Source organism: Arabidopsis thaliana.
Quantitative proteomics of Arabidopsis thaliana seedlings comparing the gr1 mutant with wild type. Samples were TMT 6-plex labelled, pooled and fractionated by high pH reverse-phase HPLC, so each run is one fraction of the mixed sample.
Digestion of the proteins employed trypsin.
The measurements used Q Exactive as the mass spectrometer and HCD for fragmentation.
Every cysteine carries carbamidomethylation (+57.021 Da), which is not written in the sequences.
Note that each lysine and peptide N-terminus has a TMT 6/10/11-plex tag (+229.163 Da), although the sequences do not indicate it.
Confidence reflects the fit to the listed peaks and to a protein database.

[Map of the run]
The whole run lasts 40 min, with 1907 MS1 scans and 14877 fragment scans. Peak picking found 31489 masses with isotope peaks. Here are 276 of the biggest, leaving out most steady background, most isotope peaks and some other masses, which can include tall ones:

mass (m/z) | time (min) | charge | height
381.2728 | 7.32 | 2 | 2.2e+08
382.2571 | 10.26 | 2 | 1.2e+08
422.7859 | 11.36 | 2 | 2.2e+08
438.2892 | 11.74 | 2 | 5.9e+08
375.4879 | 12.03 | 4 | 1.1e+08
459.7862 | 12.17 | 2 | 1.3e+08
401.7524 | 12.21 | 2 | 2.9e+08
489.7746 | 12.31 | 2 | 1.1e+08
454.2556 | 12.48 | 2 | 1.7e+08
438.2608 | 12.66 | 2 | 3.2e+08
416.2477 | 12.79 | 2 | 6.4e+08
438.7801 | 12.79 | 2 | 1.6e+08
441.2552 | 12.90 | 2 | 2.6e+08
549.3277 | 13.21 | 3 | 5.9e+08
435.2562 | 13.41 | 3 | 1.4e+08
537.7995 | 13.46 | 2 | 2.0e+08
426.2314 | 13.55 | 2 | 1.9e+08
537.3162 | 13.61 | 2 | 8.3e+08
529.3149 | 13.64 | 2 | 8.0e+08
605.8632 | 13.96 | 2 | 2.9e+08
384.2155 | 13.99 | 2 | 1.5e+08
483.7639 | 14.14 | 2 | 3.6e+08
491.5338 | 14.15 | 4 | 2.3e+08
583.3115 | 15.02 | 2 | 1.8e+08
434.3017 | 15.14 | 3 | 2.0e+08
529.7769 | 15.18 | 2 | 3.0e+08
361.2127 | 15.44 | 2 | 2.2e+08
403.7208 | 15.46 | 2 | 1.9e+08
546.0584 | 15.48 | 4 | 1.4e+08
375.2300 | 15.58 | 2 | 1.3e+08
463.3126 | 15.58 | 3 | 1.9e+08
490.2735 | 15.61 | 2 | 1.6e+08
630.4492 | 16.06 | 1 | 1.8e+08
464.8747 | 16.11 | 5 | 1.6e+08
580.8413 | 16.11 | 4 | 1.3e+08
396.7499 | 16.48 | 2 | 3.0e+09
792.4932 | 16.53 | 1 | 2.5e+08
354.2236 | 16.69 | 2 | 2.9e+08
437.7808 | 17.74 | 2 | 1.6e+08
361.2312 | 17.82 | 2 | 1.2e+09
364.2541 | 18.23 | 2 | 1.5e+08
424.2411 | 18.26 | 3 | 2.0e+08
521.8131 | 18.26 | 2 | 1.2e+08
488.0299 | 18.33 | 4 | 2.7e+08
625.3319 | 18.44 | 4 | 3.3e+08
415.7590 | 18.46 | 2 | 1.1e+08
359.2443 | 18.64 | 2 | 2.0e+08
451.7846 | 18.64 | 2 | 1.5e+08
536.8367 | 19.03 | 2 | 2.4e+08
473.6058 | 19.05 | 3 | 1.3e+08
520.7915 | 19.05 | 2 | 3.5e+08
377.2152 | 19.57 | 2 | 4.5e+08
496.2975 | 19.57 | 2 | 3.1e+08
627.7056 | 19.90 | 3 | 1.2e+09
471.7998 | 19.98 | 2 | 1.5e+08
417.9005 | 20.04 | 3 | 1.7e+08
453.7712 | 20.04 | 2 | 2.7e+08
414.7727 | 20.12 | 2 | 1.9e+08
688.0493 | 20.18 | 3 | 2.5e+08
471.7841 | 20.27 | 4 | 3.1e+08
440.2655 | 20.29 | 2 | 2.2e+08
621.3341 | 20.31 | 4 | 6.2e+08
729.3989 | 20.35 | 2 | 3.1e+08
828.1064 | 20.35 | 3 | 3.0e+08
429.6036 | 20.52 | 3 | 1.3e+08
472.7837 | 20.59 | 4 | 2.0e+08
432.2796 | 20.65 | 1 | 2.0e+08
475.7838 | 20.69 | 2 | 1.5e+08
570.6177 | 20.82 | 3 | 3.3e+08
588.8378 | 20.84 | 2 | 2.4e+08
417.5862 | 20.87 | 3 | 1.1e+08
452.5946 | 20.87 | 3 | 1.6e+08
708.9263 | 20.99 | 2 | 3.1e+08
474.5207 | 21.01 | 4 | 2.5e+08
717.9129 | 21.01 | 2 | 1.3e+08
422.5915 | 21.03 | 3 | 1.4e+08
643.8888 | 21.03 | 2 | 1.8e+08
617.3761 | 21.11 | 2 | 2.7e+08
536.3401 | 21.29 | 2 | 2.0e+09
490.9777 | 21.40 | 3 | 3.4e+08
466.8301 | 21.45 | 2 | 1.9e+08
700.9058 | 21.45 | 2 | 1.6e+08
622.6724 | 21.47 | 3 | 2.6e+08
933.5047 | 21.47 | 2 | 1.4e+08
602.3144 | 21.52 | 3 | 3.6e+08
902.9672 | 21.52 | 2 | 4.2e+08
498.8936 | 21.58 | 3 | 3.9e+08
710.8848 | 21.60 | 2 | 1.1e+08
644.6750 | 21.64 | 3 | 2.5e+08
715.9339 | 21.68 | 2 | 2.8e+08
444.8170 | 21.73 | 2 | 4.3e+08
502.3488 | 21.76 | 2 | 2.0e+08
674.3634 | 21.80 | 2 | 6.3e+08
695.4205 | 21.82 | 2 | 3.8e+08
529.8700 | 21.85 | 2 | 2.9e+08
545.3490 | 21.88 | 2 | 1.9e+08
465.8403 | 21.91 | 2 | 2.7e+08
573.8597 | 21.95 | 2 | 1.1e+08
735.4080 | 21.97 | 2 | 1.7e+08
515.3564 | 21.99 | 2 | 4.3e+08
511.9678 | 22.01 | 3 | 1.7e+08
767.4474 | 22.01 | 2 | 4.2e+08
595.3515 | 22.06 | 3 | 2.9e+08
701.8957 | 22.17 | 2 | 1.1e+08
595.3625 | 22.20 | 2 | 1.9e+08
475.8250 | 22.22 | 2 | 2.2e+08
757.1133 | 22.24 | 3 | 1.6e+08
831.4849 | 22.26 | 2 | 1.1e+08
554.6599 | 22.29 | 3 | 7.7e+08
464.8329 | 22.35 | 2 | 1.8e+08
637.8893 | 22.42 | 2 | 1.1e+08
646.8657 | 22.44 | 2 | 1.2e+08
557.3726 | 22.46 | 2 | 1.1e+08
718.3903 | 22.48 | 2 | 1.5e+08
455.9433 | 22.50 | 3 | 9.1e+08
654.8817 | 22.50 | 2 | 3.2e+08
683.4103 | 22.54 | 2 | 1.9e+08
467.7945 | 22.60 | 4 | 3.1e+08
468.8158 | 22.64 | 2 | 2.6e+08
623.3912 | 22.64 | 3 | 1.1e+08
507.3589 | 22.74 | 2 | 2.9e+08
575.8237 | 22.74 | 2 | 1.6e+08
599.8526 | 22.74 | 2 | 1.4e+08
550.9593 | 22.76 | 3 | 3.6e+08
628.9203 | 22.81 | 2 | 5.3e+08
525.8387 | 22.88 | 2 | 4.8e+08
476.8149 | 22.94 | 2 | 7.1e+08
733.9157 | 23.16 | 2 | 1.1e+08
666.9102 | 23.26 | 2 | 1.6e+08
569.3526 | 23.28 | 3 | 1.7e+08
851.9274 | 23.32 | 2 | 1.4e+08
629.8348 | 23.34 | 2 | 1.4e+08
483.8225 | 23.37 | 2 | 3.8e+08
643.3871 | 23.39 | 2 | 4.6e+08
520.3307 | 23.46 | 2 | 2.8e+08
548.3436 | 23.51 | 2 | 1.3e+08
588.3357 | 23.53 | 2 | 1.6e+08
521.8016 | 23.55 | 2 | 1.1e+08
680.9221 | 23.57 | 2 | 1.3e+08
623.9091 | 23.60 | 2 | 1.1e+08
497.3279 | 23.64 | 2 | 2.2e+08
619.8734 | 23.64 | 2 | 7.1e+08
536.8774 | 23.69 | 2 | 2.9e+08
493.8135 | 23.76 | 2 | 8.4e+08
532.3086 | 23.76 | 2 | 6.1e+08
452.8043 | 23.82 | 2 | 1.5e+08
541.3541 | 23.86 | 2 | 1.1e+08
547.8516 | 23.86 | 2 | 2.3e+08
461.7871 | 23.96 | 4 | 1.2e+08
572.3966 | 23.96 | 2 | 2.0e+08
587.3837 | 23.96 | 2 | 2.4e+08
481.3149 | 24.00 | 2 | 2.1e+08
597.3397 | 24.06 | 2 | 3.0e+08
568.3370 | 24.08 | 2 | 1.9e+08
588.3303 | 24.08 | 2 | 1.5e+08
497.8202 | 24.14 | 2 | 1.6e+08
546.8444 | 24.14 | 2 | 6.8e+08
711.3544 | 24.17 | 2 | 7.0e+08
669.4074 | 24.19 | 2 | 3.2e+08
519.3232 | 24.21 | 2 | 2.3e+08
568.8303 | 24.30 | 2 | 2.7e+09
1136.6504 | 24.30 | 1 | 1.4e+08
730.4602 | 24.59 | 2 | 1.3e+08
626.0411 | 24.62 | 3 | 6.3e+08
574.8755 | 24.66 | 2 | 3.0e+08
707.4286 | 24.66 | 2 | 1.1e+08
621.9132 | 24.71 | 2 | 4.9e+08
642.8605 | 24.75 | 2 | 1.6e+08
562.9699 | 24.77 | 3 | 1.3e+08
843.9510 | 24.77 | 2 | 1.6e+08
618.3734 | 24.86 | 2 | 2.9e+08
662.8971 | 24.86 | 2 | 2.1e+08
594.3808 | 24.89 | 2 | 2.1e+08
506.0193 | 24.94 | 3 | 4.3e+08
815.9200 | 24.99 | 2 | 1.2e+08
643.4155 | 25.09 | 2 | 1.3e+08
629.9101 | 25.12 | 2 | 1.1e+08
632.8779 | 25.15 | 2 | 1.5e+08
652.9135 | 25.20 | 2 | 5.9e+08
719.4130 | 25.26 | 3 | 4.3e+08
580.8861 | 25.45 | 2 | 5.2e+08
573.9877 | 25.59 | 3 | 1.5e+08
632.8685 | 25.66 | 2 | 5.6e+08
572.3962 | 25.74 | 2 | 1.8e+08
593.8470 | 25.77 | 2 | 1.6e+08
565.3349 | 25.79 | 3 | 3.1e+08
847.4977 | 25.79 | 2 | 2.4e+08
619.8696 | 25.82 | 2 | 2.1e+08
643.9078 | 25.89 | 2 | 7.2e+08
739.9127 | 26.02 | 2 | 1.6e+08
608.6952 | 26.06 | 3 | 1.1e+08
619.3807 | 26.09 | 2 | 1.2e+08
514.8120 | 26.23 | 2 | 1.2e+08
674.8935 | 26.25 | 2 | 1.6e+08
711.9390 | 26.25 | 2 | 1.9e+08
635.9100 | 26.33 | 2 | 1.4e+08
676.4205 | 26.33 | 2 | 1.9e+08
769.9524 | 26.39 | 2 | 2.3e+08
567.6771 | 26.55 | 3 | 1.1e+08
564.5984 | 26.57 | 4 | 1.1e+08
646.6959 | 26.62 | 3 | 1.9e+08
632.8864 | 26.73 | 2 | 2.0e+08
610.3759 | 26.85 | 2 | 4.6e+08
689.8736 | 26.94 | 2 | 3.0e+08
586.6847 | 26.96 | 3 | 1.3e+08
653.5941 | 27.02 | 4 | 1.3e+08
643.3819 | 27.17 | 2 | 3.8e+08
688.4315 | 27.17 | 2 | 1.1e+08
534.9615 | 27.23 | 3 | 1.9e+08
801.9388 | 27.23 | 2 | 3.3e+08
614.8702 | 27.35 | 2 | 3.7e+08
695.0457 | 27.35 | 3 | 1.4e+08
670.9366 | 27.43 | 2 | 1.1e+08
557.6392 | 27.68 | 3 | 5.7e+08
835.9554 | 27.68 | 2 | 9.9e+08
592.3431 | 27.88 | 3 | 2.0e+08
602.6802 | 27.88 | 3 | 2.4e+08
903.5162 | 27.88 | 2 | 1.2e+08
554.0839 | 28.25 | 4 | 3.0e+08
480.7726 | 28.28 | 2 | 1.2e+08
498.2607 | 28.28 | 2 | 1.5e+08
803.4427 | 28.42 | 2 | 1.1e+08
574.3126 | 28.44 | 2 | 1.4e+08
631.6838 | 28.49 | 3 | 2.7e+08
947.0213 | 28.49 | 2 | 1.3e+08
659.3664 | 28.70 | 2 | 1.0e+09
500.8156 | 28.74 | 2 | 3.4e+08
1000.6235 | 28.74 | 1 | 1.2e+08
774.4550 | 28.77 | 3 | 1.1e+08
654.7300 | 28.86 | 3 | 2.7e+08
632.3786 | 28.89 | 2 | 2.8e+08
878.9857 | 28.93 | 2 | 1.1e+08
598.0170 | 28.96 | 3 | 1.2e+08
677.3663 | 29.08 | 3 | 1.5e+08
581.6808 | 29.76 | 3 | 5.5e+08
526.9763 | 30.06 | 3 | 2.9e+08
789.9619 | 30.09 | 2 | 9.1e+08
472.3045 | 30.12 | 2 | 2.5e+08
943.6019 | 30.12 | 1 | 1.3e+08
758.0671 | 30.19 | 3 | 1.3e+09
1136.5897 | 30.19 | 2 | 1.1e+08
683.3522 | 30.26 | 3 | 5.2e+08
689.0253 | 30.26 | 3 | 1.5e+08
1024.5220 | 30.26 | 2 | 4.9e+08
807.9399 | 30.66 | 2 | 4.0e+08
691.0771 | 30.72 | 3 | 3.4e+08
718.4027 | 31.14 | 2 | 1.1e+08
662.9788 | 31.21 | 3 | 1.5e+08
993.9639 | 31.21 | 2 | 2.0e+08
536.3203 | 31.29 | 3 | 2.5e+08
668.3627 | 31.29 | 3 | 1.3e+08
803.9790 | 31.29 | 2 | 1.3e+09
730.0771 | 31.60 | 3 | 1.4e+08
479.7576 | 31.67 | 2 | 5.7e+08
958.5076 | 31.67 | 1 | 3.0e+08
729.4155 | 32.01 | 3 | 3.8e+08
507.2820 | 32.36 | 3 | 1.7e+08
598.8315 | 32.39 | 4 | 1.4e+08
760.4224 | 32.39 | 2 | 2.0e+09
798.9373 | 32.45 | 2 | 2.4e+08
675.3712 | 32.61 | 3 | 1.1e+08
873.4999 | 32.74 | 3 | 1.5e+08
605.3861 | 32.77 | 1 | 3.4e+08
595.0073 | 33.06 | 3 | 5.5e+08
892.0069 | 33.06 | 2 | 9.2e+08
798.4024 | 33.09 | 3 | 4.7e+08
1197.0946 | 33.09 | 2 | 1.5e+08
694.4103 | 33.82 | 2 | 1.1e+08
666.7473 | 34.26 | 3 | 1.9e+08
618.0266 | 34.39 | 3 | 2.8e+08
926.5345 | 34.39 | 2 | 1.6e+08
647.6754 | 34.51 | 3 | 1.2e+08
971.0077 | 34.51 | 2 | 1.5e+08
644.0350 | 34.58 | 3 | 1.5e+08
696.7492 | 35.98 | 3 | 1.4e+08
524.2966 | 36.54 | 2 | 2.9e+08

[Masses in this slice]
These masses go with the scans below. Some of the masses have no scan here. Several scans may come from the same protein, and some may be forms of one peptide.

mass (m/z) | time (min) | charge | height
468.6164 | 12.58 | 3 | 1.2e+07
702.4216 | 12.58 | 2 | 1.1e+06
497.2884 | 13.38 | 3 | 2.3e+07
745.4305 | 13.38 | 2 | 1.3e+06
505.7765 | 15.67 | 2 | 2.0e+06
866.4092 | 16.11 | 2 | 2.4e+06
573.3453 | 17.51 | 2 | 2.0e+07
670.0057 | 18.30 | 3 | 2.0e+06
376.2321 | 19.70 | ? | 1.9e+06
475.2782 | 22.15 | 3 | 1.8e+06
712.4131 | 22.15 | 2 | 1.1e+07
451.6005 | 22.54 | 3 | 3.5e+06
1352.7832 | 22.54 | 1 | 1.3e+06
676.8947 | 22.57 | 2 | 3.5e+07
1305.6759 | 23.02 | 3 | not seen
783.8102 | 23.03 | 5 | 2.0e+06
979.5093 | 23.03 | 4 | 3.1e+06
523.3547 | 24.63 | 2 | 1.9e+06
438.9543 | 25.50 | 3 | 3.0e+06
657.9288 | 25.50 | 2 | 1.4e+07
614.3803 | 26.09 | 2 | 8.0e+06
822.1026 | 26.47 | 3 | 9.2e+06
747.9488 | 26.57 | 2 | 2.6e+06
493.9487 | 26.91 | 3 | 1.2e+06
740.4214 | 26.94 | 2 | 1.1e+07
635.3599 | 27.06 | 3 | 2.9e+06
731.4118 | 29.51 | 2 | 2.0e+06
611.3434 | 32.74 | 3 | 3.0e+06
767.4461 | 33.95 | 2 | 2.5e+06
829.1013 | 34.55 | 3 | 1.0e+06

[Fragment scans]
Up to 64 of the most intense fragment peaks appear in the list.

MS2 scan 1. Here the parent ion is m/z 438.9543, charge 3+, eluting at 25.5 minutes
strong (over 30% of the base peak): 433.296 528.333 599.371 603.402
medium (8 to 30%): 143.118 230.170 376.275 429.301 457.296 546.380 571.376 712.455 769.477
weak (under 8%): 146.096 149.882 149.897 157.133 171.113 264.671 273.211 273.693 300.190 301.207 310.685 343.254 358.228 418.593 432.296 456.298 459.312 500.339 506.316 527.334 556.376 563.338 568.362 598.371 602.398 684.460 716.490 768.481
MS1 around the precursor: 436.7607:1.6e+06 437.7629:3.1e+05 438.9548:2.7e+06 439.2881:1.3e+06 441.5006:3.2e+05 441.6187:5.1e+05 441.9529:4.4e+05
Match: AGVAALGLGK
Est. probability: 0.99
Protein: Bifunctional aspartate aminotransferase and glutamate/aspartate-prephenate aminotransferase (PAT, Q9SIE1)
Assignments:
* 376.275 = y1+
* 433.296 = y2+
* 546.380 = y3+
* 273.693 = y3++
* 603.402 = y4+
* 716.490 = y5+
* 301.207 = b1+
* 358.228 = b2+
* 457.296 = b3+
* 528.333 = b4+
* 599.371 = b5+
* 712.455 = b6+
* 769.477 = b7+
* 273.211 = a1+
* 429.301 = a3+
* 500.339 = a4+
* 571.376 = a5+
* 684.460 = a6+
* 143.118 = int VA-CO
* 171.113 = int VA
* 230.170 = intact tag

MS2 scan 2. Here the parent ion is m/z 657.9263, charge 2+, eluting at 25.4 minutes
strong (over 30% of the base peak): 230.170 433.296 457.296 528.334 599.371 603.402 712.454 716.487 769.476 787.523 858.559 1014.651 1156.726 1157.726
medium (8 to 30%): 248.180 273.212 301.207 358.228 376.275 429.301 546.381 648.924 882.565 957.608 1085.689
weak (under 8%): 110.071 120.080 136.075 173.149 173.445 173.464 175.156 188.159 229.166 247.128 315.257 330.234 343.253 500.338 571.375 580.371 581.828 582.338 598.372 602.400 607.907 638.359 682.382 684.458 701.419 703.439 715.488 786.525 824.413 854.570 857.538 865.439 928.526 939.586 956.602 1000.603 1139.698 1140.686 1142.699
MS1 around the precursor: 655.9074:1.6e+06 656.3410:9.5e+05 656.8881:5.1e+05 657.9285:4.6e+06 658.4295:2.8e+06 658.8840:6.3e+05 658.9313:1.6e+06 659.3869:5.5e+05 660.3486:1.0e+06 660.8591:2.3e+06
Same neutral mass as scan 1, at another charge and at about the same time. Shared peaks include scan 1's b5+, b6+, b7+, y1+, y2+, y3+, y4+ and y5+.
Match: AGVAALGLGK
Est. probability: 0.99
Protein: Bifunctional aspartate aminotransferase and glutamate/aspartate-prephenate aminotransferase (PAT, Q9SIE1)
Assignments:
* 376.275 = y1+
* 433.296 = y2+
* 546.381 = y3+
* 603.402 = y4+
* 716.487 = y5+
* 787.523 = y6+
* 858.559 = y7+
* 1014.651 = y9+
* 301.207 = b1+
* 358.228 = b2+
* 457.296 = b3+
* 528.334 = b4+
* 599.371 = b5+
* 712.454 = b6+
* 769.476 = b7+
* 882.565 = b8+
* 939.586 = b9+
* 273.212 = a1+
* 330.234 = a2+
* 429.301 = a3+
* 500.338 = a4+
* 571.375 = a5+
* 684.458 = a6+
* 854.570 = a8+
* 648.924 = prec-H2O++
* 230.170 = intact tag

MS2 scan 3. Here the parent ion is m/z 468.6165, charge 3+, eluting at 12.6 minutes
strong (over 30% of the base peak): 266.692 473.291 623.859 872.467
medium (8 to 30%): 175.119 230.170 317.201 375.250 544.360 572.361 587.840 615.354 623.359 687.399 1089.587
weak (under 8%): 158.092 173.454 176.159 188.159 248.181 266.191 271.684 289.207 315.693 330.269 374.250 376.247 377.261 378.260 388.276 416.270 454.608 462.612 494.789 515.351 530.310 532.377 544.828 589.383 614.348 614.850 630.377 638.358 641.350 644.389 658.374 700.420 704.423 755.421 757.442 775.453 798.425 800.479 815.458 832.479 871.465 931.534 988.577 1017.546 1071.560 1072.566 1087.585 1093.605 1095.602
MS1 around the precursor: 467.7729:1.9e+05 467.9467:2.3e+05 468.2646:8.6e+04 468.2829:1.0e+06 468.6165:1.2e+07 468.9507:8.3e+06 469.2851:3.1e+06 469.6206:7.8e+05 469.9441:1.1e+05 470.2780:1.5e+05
Match: SVGVQGDKR
Est. probability: 0.99
Protein: GMP synthase [glutamine-hydrolyzing] (At1g63660, Q9CAD1)
Assignments:
* 175.119 = y1+
* 532.377 = y2+
* 266.692 = y2++
* 704.423 = y4+
* 832.479 = y5+
* 988.577 = y7+
* 494.789 = y7++
* 317.201 = b1+
* 416.270 = b2+
* 473.291 = b3+
* 572.361 = b4+
* 700.420 = b5+
* 757.442 = b6+
* 872.467 = b7+
* 158.092 = y1-NH3+
* 515.351 = y2-NH3+
* 630.377 = y3-NH3+
* 315.693 = y3-NH3++
* 687.399 = y4-NH3+
* 815.458 = y5-NH3+
* 289.207 = a1+
* 388.276 = a2+
* 462.612 = prec-H2O+++
* 530.310 = int GDK
* 658.374 = int QGDK
* 230.170 = intact tag

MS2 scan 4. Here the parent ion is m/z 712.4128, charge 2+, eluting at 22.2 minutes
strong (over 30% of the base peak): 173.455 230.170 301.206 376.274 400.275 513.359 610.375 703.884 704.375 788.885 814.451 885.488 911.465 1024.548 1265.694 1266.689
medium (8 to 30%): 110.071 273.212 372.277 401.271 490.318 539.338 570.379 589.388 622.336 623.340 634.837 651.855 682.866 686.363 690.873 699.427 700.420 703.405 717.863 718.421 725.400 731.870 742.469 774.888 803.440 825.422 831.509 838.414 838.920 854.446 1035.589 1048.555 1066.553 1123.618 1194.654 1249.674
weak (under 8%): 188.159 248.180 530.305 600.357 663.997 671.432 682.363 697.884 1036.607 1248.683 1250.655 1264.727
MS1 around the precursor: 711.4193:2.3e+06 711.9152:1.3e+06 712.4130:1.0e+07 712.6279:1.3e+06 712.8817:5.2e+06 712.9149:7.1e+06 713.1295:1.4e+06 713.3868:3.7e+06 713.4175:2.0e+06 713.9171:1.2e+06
Match: AVLGEDAYK
Est. probability: 0.99
Protein: Haloacid dehalogenase-like hydrolase domain-containing protein At2g33255 (At2g33255, Q8RYE9)
Assignments:
* 376.274 = y1+
* 539.338 = y2+
* 610.375 = y3+
* 725.400 = y4+
* 854.446 = y5+
* 911.465 = y6+
* 1024.548 = y7+
* 1123.618 = y8+
* 301.206 = b1+
* 400.275 = b2+
* 513.359 = b3+
* 570.379 = b4+
* 699.427 = b5+
* 814.451 = b6+
* 885.488 = b7+
* 1048.555 = b8+
* 273.212 = a1+
* 372.277 = a2+
* 671.432 = a5+
* 703.405 = prec-H2O++
* 230.170 = intact tag

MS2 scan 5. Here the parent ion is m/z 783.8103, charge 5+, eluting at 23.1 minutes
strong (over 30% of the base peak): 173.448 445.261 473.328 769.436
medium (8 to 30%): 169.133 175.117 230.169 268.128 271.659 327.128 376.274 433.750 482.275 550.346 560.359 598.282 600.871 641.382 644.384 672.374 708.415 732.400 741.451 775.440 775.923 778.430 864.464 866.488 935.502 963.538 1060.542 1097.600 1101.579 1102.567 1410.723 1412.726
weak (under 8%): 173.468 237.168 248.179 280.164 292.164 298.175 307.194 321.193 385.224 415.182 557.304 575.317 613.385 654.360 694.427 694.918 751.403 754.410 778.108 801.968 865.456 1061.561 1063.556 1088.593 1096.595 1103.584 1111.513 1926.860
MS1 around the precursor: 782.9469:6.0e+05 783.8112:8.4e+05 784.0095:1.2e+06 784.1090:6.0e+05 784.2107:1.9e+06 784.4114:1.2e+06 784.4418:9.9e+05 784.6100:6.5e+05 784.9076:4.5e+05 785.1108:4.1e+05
Match: TNPVQPPPPPPPPSVPSTEAPVTANDPNDSQSPK
Est. probability: 0.90
Protein: Sec-independent protein translocase protein TATB, chloroplastic (TATB, Q9XH75)
Assignments:
* 376.274 = y1+
* 473.328 = y2+
* 237.168 = y2++
* 560.359 = y3+
* 775.440 = y5+
* 1101.579 = y8+
* 445.261 = b2+
* 641.382 = b4+
* 769.436 = b5+
* 866.488 = b6+
* 963.538 = b7+
* 613.385 = a4+
* 280.164 = int PVT-H2O
* 292.164 = int PPP
* 298.175 = int PVT
* 327.128 = int NDP
* 415.182 = int PSTE
* 575.317 = int PPPPSV
* 598.282 = int PVTAND
* 230.169 = intact tag

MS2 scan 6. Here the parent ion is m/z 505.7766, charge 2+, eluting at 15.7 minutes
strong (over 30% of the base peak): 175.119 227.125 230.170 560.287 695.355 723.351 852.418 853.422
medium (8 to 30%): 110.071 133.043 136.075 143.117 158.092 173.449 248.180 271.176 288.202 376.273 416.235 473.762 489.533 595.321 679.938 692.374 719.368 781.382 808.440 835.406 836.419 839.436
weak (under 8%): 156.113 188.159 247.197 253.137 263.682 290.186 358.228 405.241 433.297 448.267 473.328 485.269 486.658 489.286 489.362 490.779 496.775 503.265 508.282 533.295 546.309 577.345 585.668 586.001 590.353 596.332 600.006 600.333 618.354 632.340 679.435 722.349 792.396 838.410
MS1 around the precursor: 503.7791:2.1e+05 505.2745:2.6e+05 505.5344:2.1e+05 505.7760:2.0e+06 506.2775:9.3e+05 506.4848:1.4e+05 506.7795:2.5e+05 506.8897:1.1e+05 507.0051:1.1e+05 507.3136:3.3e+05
Match: GESGYLR
Est. probability: 0.90
Protein: Cysteine proteinase RD21A (RD21A, P43297)
Assignments:
* 175.119 = y1+
* 288.202 = y2+
* 508.282 = y4+
* 595.321 = y5+
* 416.235 = b2+
* 503.265 = b3+
* 560.287 = b4+
* 723.351 = b5+
* 158.092 = y1-NH3+
* 271.176 = y2-NH3+
* 695.355 = a5+
* 496.775 = prec-H2O++
* 136.075 = Imm-Y
* 230.170 = intact tag

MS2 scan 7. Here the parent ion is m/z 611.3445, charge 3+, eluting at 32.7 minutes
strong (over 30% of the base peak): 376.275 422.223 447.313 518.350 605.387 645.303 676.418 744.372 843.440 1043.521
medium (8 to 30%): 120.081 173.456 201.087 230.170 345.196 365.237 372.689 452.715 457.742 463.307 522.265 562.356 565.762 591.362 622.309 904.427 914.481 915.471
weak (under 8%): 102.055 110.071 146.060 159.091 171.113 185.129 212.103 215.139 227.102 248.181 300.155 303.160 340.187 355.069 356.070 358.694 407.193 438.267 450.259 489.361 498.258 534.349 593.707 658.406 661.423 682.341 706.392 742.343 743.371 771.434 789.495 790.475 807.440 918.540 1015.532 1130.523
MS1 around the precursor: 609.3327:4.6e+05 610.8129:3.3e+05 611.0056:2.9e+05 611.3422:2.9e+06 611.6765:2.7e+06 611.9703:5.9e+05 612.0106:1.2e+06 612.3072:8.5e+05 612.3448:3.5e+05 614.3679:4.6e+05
Match: N[Deamidated]GAGDVVAELASAAK
Est. probability: 0.99
Protein: Alpha-L-fucosidase 1 (FUC1, Q8GW72)
Assignments:
* 376.275 = y1+
* 447.313 = y2+
* 518.350 = y3+
* 605.387 = y4+
* 676.418 = y5+
* 789.495 = y6+
* 918.540 = y7+
* 345.196 = b1+
* 645.303 = b5+
* 744.372 = b6+
* 843.440 = b7+
* 914.481 = b8+
* 1043.521 = b9+
* 658.406 = y5-H2O+
* 1015.532 = a9+
* 171.113 = int VA
* 185.129 = int LA
* 201.087 = int AE
* 300.155 = int VAE
* 102.055 = Imm-E
* 230.170 = intact tag

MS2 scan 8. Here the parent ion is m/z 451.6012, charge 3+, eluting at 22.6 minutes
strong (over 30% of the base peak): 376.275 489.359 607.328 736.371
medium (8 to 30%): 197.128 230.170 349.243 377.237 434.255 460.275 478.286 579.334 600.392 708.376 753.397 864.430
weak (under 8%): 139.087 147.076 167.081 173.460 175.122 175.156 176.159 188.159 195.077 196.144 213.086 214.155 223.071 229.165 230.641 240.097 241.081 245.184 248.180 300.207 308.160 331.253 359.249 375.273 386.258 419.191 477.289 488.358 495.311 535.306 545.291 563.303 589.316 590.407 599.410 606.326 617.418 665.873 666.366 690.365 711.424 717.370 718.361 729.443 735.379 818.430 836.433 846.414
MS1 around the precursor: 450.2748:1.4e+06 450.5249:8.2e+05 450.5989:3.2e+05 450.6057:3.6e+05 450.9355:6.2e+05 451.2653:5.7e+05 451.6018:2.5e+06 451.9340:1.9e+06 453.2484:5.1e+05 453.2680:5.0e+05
Match: FTEEQLK
Est. probability: 0.90
Protein: Sec-independent protein translocase protein TATB, chloroplastic (TATB, Q9XH75)
Assignments:
* 376.275 = y1+
* 489.359 = y2+
* 245.184 = y2++
* 617.418 = y3+
* 377.237 = b1+
* 478.286 = b2+
* 607.328 = b3+
* 736.371 = b4+
* 864.430 = b5+
* 359.249 = y1-NH3+
* 599.410 = y3-H2O+
* 600.392 = y3-NH3+
* 460.275 = b2-H2O+
* 589.316 = b3-H2O+
* 718.361 = b4-H2O+
* 846.414 = b5-H2O+
* 349.243 = a1+
* 579.334 = a3+
* 708.376 = a4+
* 836.433 = a5+
* 230.170 = intact tag

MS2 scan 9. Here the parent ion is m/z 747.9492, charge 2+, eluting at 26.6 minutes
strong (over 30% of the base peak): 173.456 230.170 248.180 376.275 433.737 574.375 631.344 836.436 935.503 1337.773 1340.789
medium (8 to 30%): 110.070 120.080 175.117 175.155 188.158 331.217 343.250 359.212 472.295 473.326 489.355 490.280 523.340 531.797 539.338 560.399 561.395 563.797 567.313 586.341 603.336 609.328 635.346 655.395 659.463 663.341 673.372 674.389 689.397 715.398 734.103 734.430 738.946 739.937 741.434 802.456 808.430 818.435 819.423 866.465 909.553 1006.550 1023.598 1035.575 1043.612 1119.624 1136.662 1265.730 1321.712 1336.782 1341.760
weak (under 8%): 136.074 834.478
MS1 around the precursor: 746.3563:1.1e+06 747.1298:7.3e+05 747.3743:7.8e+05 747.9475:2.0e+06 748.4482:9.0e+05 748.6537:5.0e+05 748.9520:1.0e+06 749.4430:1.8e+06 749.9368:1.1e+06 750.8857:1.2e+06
Match: ELNSYVALK
Est. probability: 0.99
Protein: Novel plant SNARE 11 (NPSN11, Q944A9)
Assignments:
* 376.275 = y1+
* 489.355 = y2+
* 560.399 = y3+
* 659.463 = y4+
* 909.553 = y6+
* 1023.598 = y7+
* 359.212 = b1+
* 472.295 = b2+
* 586.341 = b3+
* 673.372 = b4+
* 836.436 = b5+
* 935.503 = b6+
* 1006.550 = b7+
* 1119.624 = b8+
* 818.435 = b5-H2O+
* 331.217 = a1+
* 738.946 = prec-H2O++
* 136.074 = Imm-Y
* 230.170 = intact tag

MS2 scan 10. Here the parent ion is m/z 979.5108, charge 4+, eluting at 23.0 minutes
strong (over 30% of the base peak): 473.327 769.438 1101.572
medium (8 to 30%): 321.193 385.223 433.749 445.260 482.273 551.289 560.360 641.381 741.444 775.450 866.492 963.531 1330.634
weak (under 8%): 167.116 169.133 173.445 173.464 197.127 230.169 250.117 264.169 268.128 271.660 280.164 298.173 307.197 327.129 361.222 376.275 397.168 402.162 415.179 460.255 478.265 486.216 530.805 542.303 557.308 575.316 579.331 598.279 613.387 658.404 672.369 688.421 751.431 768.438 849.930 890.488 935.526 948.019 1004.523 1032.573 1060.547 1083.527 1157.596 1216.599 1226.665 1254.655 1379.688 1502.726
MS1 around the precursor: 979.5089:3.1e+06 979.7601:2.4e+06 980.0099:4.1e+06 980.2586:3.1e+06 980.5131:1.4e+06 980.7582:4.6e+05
Same neutral mass as scan 5, at another charge and at about the same time. Recurring here: scan 5's b4+, b5+, b6+, y1+, y2+, y3+, y5+ and y8+.
Match: TNPVQPPPPPPPPSVPSTEAPVTANDPNDSQSPK
Est. probability: 0.99
Protein: Sec-independent protein translocase protein TATB, chloroplastic (TATB, Q9XH75)
Assignments:
* 376.275 = y1+
* 473.327 = y2+
* 560.360 = y3+
* 688.421 = y4+
* 775.450 = y5+
* 1004.523 = y7+
* 1101.572 = y8+
* 551.289 = y8++
* 1216.599 = y9+
* 1330.634 = y10+
* 1502.726 = y12+
* 849.930 = y14++
* 1379.688 = y25++
* 445.260 = b2+
* 641.381 = b4+
* 769.438 = b5+
* 866.492 = b6+
* 1083.527 = y19-H2O++
* 751.431 = b5-H2O+
* 613.387 = a4+
* 741.444 = a5+
* 169.133 = int PV-CO
* 197.127 = int PV
* 280.164 = int PVT-H2O
* 298.173 = int PVT
* 327.129 = int NDP
* 402.162 = int TAND
* 415.179 = int PSTE
* 478.265 = int PPPSV
* 486.216 = int PSTEA
* 575.316 = int PPPPSV
* 598.279 = int PVTAND
* 230.169 = intact tag

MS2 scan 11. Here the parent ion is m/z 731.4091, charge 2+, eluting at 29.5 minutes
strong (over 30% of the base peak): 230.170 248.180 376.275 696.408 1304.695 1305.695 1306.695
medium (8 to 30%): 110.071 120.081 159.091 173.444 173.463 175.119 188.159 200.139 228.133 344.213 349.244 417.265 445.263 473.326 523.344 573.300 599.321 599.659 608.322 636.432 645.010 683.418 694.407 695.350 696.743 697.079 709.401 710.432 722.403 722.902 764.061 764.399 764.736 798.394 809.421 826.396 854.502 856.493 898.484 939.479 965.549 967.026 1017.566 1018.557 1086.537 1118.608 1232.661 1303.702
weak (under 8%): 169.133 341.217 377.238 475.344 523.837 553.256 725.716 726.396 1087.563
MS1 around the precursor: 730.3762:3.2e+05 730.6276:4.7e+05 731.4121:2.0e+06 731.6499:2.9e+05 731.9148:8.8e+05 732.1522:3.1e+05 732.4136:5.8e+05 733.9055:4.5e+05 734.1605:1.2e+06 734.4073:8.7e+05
Match: NTYSMLFK
Est. probability: 0.99
Protein: hypothetical protein (AT9943_LOCUS20884, A0A7G2FEN9)
Assignments:
* 376.275 = y1+
* 523.344 = y2+
* 636.432 = y3+
* 854.502 = y5+
* 1017.566 = y6+
* 1118.608 = y7+
* 344.213 = b1+
* 445.263 = b2+
* 608.322 = b3+
* 695.350 = b4+
* 826.396 = b5+
* 939.479 = b6+
* 1086.537 = b7+
* 417.265 = a2+
* 722.403 = prec-H2O++
* 722.902 = prec-NH3++
* 120.081 = Imm-F
* 230.170 = intact tag

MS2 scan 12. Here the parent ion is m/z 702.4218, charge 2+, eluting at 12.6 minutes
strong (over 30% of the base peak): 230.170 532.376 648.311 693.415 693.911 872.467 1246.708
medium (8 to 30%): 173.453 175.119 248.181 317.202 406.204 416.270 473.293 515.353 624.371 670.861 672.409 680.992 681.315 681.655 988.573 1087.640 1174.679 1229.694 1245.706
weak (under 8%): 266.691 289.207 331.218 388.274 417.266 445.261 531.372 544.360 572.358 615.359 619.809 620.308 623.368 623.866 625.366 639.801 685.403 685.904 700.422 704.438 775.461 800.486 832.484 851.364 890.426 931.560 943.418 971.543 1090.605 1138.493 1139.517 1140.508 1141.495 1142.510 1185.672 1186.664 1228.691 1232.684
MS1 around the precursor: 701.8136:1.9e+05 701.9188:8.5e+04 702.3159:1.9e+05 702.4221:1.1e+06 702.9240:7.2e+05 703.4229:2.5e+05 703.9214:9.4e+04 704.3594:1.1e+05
The same neutral mass as scan 3, in a different charge state and at about the same time. Shared peaks include scan 3's b3+, b4+, b5+, b7+, y1+, y2+, y5+ and y7+.
Match: SVGVQGDKR
Est. probability: 0.99
Protein: GMP synthase [glutamine-hydrolyzing] (At1g63660, Q9CAD1)
Assignments:
* 175.119 = y1+
* 532.376 = y2+
* 832.484 = y5+
* 931.560 = y6+
* 988.573 = y7+
* 1087.640 = y8+
* 317.202 = b1+
* 416.270 = b2+
* 473.293 = b3+
* 572.358 = b4+
* 700.422 = b5+
* 872.467 = b7+
* 615.359 = b8++
* 515.353 = y2-NH3+
* 971.543 = y7-NH3+
* 289.207 = a1+
* 388.274 = a2+
* 693.415 = prec-H2O++
* 693.911 = prec-NH3++
* 230.170 = intact tag

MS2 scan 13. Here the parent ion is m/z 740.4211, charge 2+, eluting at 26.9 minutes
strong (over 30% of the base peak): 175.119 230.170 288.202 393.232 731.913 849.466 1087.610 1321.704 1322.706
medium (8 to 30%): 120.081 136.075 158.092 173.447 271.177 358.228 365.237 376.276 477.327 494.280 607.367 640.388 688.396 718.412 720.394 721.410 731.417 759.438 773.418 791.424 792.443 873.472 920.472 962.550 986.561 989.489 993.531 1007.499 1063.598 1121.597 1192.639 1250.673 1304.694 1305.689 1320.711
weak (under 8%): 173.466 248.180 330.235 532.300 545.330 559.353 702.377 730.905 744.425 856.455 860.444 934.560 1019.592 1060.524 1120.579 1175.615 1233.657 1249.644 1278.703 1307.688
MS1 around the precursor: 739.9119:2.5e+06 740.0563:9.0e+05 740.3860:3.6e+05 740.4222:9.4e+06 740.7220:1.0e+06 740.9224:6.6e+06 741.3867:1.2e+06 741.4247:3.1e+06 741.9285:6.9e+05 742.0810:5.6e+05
Match: YTLNAGITELR
Est. probability: 0.99
Protein: Bifunctional aspartate aminotransferase and glutamate/aspartate-prephenate aminotransferase (PAT, Q9SIE1)
Assignments:
* 175.119 = y1+
* 288.202 = y2+
* 688.396 = y6+
* 759.438 = y7+
* 873.472 = y8+
* 986.561 = y9+
* 1087.610 = y10+
* 393.232 = b1+
* 494.280 = b2+
* 607.367 = b3+
* 721.410 = b4+
* 792.443 = b5+
* 849.466 = b6+
* 962.550 = b7+
* 1063.598 = b8+
* 1192.639 = b9+
* 158.092 = y1-NH3+
* 271.177 = y2-NH3+
* 856.455 = y8-NH3+
* 1175.615 = b9-NH3+
* 365.237 = a1+
* 934.560 = a7+
* 731.417 = prec-H2O++
* 731.913 = prec-NH3++
* 136.075 = Imm-Y
* 230.170 = intact tag

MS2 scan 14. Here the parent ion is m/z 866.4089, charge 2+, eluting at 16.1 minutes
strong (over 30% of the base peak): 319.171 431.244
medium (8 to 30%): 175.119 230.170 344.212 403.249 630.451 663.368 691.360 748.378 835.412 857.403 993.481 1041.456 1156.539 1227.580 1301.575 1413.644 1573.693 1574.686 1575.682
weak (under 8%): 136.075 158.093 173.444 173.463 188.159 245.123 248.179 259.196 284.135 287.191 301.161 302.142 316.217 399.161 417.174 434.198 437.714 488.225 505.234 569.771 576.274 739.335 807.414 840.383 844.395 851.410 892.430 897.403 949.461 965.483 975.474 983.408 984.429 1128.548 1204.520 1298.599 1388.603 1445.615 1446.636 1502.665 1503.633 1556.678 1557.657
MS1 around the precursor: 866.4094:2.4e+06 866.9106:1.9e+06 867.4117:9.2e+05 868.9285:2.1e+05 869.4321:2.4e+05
Match: GGSPYGSGTYAADGSR
Est. probability: 0.99
Protein: Probable NAD(P)H dehydrogenase (quinone) FQR1-like 3 (At5g58800, Q9LUX9)
Assignments:
* 175.119 = y1+
* 319.171 = y3+
* 434.198 = y4+
* 505.234 = y5+
* 576.274 = y6+
* 739.335 = y7+
* 840.383 = y8+
* 897.403 = y9+
* 984.429 = y10+
* 1041.456 = y11+
* 1204.520 = y12+
* 1301.575 = y13+
* 1388.603 = y14+
* 1445.615 = y15+
* 287.191 = b1+
* 344.212 = b2+
* 431.244 = b3+
* 691.360 = b5+
* 748.378 = b6+
* 835.412 = b7+
* 892.430 = b8+
* 993.481 = b9+
* 1156.539 = b10+
* 1227.580 = b11+
* 1413.644 = b13+
* 158.093 = y1-NH3+
* 245.123 = y2-NH3+
* 301.161 = y3-H2O+
* 302.142 = y3-NH3+
* 417.174 = y4-NH3+
* 975.474 = b9-H2O+
* 259.196 = a1+
* 316.217 = a2+
* 403.249 = a3+
* 663.368 = a5+
* 807.414 = a7+
* 965.483 = a9+
* 1128.548 = a10+
* 857.403 = prec-H2O++
* 136.075 = Imm-Y
* 230.170 = intact tag

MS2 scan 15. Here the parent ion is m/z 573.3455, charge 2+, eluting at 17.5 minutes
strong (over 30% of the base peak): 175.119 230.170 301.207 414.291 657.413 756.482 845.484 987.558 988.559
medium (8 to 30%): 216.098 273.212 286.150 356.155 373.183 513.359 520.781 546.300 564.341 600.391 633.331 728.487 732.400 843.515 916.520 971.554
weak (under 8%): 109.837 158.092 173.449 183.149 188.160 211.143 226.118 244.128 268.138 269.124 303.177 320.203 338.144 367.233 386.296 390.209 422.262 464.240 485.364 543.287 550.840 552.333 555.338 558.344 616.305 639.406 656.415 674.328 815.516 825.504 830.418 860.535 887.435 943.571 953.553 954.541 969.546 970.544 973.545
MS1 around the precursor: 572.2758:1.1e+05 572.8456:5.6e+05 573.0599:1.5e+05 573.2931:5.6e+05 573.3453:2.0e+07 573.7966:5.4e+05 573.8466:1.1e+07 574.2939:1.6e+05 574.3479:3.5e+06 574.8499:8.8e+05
Match: ALVSGVSQR
Est. probability: 0.99
Protein: Mevalonate kinase (At5g27450, P46086)
Assignments:
* 175.119 = y1+
* 303.177 = y2+
* 390.209 = y3+
* 546.300 = y5+
* 633.331 = y6+
* 732.400 = y7+
* 845.484 = y8+
* 301.207 = b1+
* 414.291 = b2+
* 513.359 = b3+
* 600.391 = b4+
* 657.413 = b5+
* 756.482 = b6+
* 843.515 = b7+
* 158.092 = y1-NH3+
* 286.150 = y2-NH3+
* 373.183 = y3-NH3+
* 616.305 = y6-NH3+
* 639.406 = b5-H2O+
* 825.504 = b7-H2O+
* 953.553 = b8-H2O+
* 954.541 = b8-NH3+
* 273.212 = a1+
* 386.296 = a2+
* 485.364 = a3+
* 728.487 = a6+
* 815.516 = a7+
* 564.341 = prec-H2O++
* 216.098 = int SQ
* 226.118 = int VSG-H2O
* 244.128 = int VSG
* 230.170 = intact tag

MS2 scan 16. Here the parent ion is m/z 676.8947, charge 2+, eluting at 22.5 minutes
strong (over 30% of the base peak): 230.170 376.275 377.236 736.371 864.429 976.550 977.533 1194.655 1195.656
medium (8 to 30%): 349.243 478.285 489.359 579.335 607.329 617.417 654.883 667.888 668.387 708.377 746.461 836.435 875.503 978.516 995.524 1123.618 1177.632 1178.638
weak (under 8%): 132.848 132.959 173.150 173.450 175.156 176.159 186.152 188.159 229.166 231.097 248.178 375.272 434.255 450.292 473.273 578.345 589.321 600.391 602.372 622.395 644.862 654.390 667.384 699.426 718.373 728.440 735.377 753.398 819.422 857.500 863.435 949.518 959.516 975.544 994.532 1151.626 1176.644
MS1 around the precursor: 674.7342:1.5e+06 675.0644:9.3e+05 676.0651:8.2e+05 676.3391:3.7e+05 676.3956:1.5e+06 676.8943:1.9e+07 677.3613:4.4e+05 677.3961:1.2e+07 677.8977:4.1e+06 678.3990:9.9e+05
The same neutral mass as scan 8, in a different charge state and at about the same time. Shared peaks include scan 8's b1+, b2+, b3+, b4+, b5+, y1+, y2+ and y3+.
Match: FTEEQLK
Est. probability: 0.99
Protein: Sec-independent protein translocase protein TATB, chloroplastic (TATB, Q9XH75)
Assignments:
* 376.275 = y1+
* 489.359 = y2+
* 617.417 = y3+
* 746.461 = y4+
* 875.503 = y5+
* 976.550 = y6+
* 377.236 = b1+
* 478.285 = b2+
* 607.329 = b3+
* 736.371 = b4+
* 864.429 = b5+
* 600.391 = y3-NH3+
* 857.500 = y5-H2O+
* 589.321 = b3-H2O+
* 349.243 = a1+
* 450.292 = a2+
* 579.335 = a3+
* 708.377 = a4+
* 836.435 = a5+
* 667.888 = prec-H2O++
* 668.387 = prec-NH3++
* 231.097 = int TE
* 230.170 = intact tag

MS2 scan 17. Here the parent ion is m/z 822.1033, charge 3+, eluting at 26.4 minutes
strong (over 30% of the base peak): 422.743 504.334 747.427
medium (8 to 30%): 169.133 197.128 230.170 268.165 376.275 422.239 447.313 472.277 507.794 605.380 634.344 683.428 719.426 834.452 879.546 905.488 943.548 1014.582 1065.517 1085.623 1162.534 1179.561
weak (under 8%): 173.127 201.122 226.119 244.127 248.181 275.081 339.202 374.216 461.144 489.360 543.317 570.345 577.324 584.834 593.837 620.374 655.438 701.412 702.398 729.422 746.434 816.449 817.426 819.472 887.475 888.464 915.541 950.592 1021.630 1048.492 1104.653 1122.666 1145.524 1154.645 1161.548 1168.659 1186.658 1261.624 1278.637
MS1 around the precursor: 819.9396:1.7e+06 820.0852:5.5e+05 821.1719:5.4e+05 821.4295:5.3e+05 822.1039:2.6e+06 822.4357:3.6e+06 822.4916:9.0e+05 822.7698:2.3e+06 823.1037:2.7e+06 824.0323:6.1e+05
Match: M[Oxidation]SLGLPVAATVNCADNTGAK
Est. probability: 0.99
Protein: Large ribosomal subunit protein uL14x/uL14z/uL14y (RPL23A, P49690)
Assignments:
* 376.275 = y1+
* 447.313 = y2+
* 504.334 = y3+
* 605.380 = y4+
* 719.426 = y5+
* 834.452 = y6+
* 905.488 = y7+
* 1065.517 = y8+
* 1179.561 = y9+
* 1278.637 = y10+
* 577.324 = b3+
* 634.344 = b4+
* 747.427 = b5+
* 943.548 = b7+
* 1014.582 = b8+
* 1085.623 = b9+
* 1186.658 = b10+
* 701.412 = y5-H2O+
* 702.398 = y5-NH3+
* 816.449 = y6-H2O+
* 817.426 = y6-NH3+
* 887.475 = y7-H2O+
* 888.464 = y7-NH3+
* 1048.492 = y8-NH3+
* 1161.548 = y9-H2O+
* 1162.534 = y9-NH3+
* 570.345 = b4-CH4SO+
* 683.428 = b5-CH4SO+
* 729.422 = b5-H2O+
* 879.546 = b7-CH4SO+
* 950.592 = b8-CH4SO+
* 1021.630 = b9-CH4SO+
* 1122.666 = b10-CH4SO+
* 1168.659 = b10-H2O+
* 169.133 = int PV-CO
* 173.127 = int SL-CO
* 197.128 = int PV
* 201.122 = int SL
* 226.119 = int AAT-H2O
* 244.127 = int AAT
* 268.165 = int GLP
* 275.081 = int NC
* 339.202 = int PVAA
* 461.144 = int NCAD
* 230.170 = intact tag

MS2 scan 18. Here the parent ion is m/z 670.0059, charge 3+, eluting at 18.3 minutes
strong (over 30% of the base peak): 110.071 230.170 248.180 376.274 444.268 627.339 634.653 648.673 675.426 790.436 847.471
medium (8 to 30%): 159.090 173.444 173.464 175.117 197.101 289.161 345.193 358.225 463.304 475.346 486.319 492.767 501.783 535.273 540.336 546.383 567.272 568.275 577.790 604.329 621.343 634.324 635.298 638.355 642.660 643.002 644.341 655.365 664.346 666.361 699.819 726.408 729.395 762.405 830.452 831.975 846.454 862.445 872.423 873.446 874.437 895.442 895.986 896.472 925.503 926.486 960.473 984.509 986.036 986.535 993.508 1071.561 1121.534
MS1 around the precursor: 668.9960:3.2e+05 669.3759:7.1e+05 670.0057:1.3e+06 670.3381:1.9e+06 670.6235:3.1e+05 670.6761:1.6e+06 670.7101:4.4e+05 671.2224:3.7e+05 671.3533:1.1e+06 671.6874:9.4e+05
Match: QM[Oxidation]VWM[Oxidation]SHGDEAVK
Est. probability: 0.99
Protein: GMP synthase [glutamine-hydrolyzing] (At1g63660, Q9CAD1)
Assignments:
* 376.274 = y1+
* 475.346 = y2+
* 546.383 = y3+
* 675.426 = y4+
* 790.436 = y5+
* 847.471 = y6+
* 492.767 = y7++
* 1071.561 = y8+
* 358.225 = b1+
* 604.329 = b3+
* 830.452 = y6-NH3+
* 540.336 = b3-CH4SO+
* 726.408 = b4-CH4SO+
* 873.446 = b5-CH4SO+
* 960.473 = b6-CH4SO+
* 648.673 = prec-CH4SO+++
* 110.071 = Imm-H
* 159.090 = Imm-W
* 230.170 = intact tag

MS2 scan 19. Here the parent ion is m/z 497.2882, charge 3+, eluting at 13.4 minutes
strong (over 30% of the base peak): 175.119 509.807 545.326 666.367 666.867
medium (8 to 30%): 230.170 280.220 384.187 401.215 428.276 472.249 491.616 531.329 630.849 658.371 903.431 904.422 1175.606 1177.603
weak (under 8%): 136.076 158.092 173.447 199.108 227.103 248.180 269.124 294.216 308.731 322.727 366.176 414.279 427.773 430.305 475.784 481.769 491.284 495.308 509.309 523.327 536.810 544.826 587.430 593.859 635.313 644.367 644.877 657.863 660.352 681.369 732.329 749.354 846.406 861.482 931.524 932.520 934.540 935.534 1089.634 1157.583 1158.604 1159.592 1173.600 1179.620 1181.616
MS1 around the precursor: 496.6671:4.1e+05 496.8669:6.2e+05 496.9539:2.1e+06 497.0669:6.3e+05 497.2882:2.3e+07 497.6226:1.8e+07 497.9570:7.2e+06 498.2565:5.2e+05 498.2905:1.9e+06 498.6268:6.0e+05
Match: KGPNYAPER
Est. probability: 0.99
Protein: Phenylalanine--tRNA ligase alpha subunit, cytoplasmic (At4g39280, Q9T034)
Assignments:
* 175.119 = y1+
* 401.215 = y3+
* 472.249 = y4+
* 635.313 = y5+
* 749.354 = y6+
* 846.406 = y7+
* 903.431 = y8+
* 587.430 = b1+
* 294.216 = b1++
* 322.727 = b2++
* 428.276 = b4++
* 509.807 = b5++
* 1089.634 = b6+
* 545.326 = b6++
* 593.859 = b7++
* 658.371 = b8++
* 158.092 = y1-NH3+
* 384.187 = y3-NH3+
* 732.329 = y6-NH3+
* 366.176 = y6-H2O++
* 536.810 = b6-NH3++
* 491.284 = prec-H2O+++
* 491.616 = prec-NH3+++
* 199.108 = int PE-CO
* 227.103 = int PE
* 269.124 = int GPN
* 136.076 = Imm-Y
* 230.170 = intact tag

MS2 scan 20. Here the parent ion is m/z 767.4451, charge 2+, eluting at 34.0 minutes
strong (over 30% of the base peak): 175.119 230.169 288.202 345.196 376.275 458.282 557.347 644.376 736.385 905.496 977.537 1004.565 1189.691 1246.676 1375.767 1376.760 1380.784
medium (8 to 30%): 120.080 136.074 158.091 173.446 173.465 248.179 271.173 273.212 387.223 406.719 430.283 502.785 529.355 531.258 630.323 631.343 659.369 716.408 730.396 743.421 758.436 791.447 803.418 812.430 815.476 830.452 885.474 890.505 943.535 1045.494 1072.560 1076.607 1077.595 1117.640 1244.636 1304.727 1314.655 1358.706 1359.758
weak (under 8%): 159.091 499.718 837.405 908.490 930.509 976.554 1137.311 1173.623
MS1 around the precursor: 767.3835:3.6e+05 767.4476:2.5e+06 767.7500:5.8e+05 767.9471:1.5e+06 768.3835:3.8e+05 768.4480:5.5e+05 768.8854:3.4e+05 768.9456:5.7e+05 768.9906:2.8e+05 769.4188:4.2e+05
Match: DLVSFNVLEIR
Est. probability: 0.99
Protein: Alpha-L-fucosidase 1 (FUC1, Q8GW72)
Assignments:
* 175.119 = y1+
* 288.202 = y2+
* 890.505 = y7+
* 977.537 = y8+
* 1076.607 = y9+
* 1189.691 = y10+
* 345.196 = b1+
* 458.282 = b2+
* 557.347 = b3+
* 644.376 = b4+
* 791.447 = b5+
* 905.496 = b6+
* 1004.565 = b7+
* 1117.640 = b8+
* 1246.676 = b9+
* 1359.758 = b10+
* 158.091 = y1-NH3+
* 271.173 = y2-NH3+
* 430.283 = a2+
* 529.355 = a3+
* 758.436 = prec-H2O++
* 120.080 = Imm-F
* 230.169 = intact tag

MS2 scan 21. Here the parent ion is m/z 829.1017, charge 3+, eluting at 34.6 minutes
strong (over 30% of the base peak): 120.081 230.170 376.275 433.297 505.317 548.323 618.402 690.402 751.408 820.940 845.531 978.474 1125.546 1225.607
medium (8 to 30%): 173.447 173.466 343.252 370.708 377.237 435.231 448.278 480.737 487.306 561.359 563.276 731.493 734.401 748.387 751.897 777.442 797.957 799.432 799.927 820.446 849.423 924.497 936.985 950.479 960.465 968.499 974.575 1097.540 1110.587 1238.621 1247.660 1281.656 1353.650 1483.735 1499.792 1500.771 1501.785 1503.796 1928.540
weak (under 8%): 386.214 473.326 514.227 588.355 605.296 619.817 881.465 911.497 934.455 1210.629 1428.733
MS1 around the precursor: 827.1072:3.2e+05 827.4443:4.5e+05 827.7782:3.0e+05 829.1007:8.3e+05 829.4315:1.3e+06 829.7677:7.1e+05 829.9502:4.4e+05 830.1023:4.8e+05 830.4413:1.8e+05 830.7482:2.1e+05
Match: LTSGCTEFIDSAENILEK
Est. probability: 0.99
Protein: Conserved oligomeric Golgi complex subunit 8 (COG8, Q84K25)
Assignments:
* 376.275 = y1+
* 505.317 = y2+
* 618.402 = y3+
* 731.493 = y4+
* 845.531 = y5+
* 974.575 = y6+
* 1247.660 = y9+
* 343.252 = b1+
* 588.355 = b4+
* 748.387 = b5+
* 849.423 = b6+
* 978.474 = b7+
* 1125.546 = b8+
* 1238.621 = b9+
* 1353.650 = b10+
* 487.306 = y2-H2O+
* 960.465 = b7-H2O+
* 950.479 = a7+
* 120.081 = Imm-F
* 230.170 = intact tag
Another precursor seems to contribute: FALESFWDGK [z=2] - y2+ 433.297, b2+ 448.278, y3+ 548.323, b3+ 561.359, b4+ 690.402, y4+ 734.401, y5+ 881.465, b6+ 924.497, y6+ 968.499, y7+ 1097.540, b7+ 1110.587, y8+ 1210.629, b8+ 1225.607

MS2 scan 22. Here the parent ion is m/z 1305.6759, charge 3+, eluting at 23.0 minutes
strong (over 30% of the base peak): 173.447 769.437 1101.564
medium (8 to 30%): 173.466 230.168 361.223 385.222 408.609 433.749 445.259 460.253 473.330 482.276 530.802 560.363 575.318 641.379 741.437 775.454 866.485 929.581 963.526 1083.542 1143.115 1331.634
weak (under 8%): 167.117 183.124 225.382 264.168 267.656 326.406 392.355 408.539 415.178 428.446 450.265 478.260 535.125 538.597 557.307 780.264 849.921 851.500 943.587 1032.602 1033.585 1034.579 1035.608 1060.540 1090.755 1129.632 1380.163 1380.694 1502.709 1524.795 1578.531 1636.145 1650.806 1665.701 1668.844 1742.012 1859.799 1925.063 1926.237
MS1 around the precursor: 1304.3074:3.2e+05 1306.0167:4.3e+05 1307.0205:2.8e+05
Same neutral mass as scan 10, at another charge and at about the same time. Recurring here: that scan's b5+, b6+, y2+, y3+, y5+, y8+, y12+ and y14++.
Match: TNPVQPPPPPPPPSVPSTEAPVTANDPNDSQSPK
Est. probability: 0.90
Protein: Sec-independent protein translocase protein TATB, chloroplastic (TATB, Q9XH75)
Assignments:
* 473.330 = y2+
* 560.363 = y3+
* 775.454 = y5+
* 1101.564 = y8+
* 1502.709 = y12+
* 849.921 = y14++
* 445.259 = b2+
* 641.379 = b4+
* 769.437 = b5+
* 866.485 = b6+
* 1083.542 = y8-H2O+
* 741.437 = a5+
* 415.178 = int PSTE
* 478.260 = int PPPSV
* 575.318 = int PPPPSV
* 230.168 = intact tag

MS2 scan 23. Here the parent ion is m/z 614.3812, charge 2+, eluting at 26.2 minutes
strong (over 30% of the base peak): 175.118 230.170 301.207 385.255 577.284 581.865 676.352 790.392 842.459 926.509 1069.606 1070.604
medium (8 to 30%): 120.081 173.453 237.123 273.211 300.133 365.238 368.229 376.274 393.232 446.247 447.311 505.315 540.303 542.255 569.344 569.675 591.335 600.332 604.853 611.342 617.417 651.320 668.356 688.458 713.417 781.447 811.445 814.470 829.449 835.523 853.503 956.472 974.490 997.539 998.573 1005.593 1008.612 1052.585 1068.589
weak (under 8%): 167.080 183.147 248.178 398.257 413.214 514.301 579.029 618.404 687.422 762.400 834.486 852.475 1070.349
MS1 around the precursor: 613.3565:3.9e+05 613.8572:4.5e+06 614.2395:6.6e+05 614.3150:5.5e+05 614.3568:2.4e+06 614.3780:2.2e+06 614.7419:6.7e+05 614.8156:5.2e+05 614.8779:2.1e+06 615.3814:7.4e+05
Match: YFAGIAK
Est. probability: 0.99
Protein: Probable NAD(P)H dehydrogenase (quinone) FQR1-like 3 (At5g58800, Q9LUX9)
Assignments:
* 376.274 = y1+
* 447.311 = y2+
* 617.417 = y4+
* 688.458 = y5+
* 835.523 = y6+
* 393.232 = b1+
* 540.303 = b2+
* 611.342 = b3+
* 668.356 = b4+
* 781.447 = b5+
* 852.475 = b6+
* 834.486 = b6-H2O+
* 365.238 = a1+
* 120.081 = Imm-F
* 230.170 = intact tag

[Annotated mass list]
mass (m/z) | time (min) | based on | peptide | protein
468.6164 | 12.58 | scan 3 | SVGVQGDKR | GMP synthase [glutamine-hydrolyzing] (Q9CAD1)
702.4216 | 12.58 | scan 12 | SVGVQGDKR | GMP synthase [glutamine-hydrolyzing] (Q9CAD1)
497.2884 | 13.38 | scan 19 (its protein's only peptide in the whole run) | KGPNYAPER | At4g39280 (rests on one peptide)
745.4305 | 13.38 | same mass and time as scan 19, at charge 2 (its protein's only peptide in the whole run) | KGPNYAPER | At4g39280 (rests on one peptide)
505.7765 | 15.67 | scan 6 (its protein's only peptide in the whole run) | GESGYLR | RD21A (rests on one peptide)
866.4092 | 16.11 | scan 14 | GGSPYGSGTYAADGSR | At5g58800
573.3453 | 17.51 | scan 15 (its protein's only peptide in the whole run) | ALVSGVSQR | At5g27450 (rests on one peptide)
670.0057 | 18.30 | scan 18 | QM[Oxidation]VWM[Oxidation]SHGDEAVK | GMP synthase [glutamine-hydrolyzing] (Q9CAD1)
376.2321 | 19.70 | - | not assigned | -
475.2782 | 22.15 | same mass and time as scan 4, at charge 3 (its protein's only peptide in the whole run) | AVLGEDAYK | At2g33255 (rests on one peptide)
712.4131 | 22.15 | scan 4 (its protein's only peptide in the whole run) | AVLGEDAYK | At2g33255 (rests on one peptide)
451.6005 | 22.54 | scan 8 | FTEEQLK | TATB
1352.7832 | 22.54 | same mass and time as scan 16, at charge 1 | FTEEQLK | TATB
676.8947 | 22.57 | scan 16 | FTEEQLK | TATB
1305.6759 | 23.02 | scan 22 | TNPVQPPPPPPPPSVPSTEAPVTANDPNDSQSPK | TATB
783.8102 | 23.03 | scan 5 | TNPVQPPPPPPPPSVPSTEAPVTANDPNDSQSPK | TATB
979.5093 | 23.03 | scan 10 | TNPVQPPPPPPPPSVPSTEAPVTANDPNDSQSPK | TATB
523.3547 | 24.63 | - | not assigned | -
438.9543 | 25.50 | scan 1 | AGVAALGLGK | PAT
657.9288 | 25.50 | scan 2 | AGVAALGLGK | PAT
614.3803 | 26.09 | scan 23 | YFAGIAK | At5g58800
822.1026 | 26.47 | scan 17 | M[Oxidation]SLGLPVAATVNCADNTGAK | RPL23A
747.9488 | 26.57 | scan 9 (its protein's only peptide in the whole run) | ELNSYVALK | NPSN11 (rests on one peptide)
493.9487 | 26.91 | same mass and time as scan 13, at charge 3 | YTLNAGITELR | PAT
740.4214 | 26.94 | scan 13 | YTLNAGITELR | PAT
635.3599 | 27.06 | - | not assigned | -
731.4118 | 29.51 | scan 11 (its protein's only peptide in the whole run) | NTYSMLFK | hypothetical protein (A0A7G2FEN9) (rests on one peptide)
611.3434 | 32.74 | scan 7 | N[Deamidated]GAGDVVAELASAAK | FUC1
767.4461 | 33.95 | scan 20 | DLVSFNVLEIR | FUC1
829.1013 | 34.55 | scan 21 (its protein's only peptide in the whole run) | LTSGCTEFIDSAENILEK | COG8 (rests on one peptide)

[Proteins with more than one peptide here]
- Scans 1, 2 and 13: 2 peptides of Bifunctional aspartate aminotransferase and glutamate/aspartate-prephenate aminotransferase (PAT, Q9SIE1). These scans cover residues 132-142 and 346-355 of its 475 residues.
- Scans 3, 12 and 18: 2 peptides of GMP synthase [glutamine-hydrolyzing] (At1g63660, Q9CAD1). These scans cover residues 136-148 and 465-473 of its 534 residues.
- Scans 5, 8, 10, 16 and 22: 2 peptides of Sec-independent protein translocase protein TATB, chloroplastic (TATB, Q9XH75). These scans cover residues 162-195 and 205-211 of its 260 residues.
- Scans 7 and 20: 2 peptides of Alpha-L-fucosidase 1 (FUC1, Q8GW72). These scans cover residues 127-141 and 398-408 of its 506 residues.
- Scans 14 and 23: 2 peptides of Probable NAD(P)H dehydrogenase (quinone) FQR1-like 3 (At5g58800, Q9LUX9). These scans cover residues 162-177 and 193-199 of its 207 residues.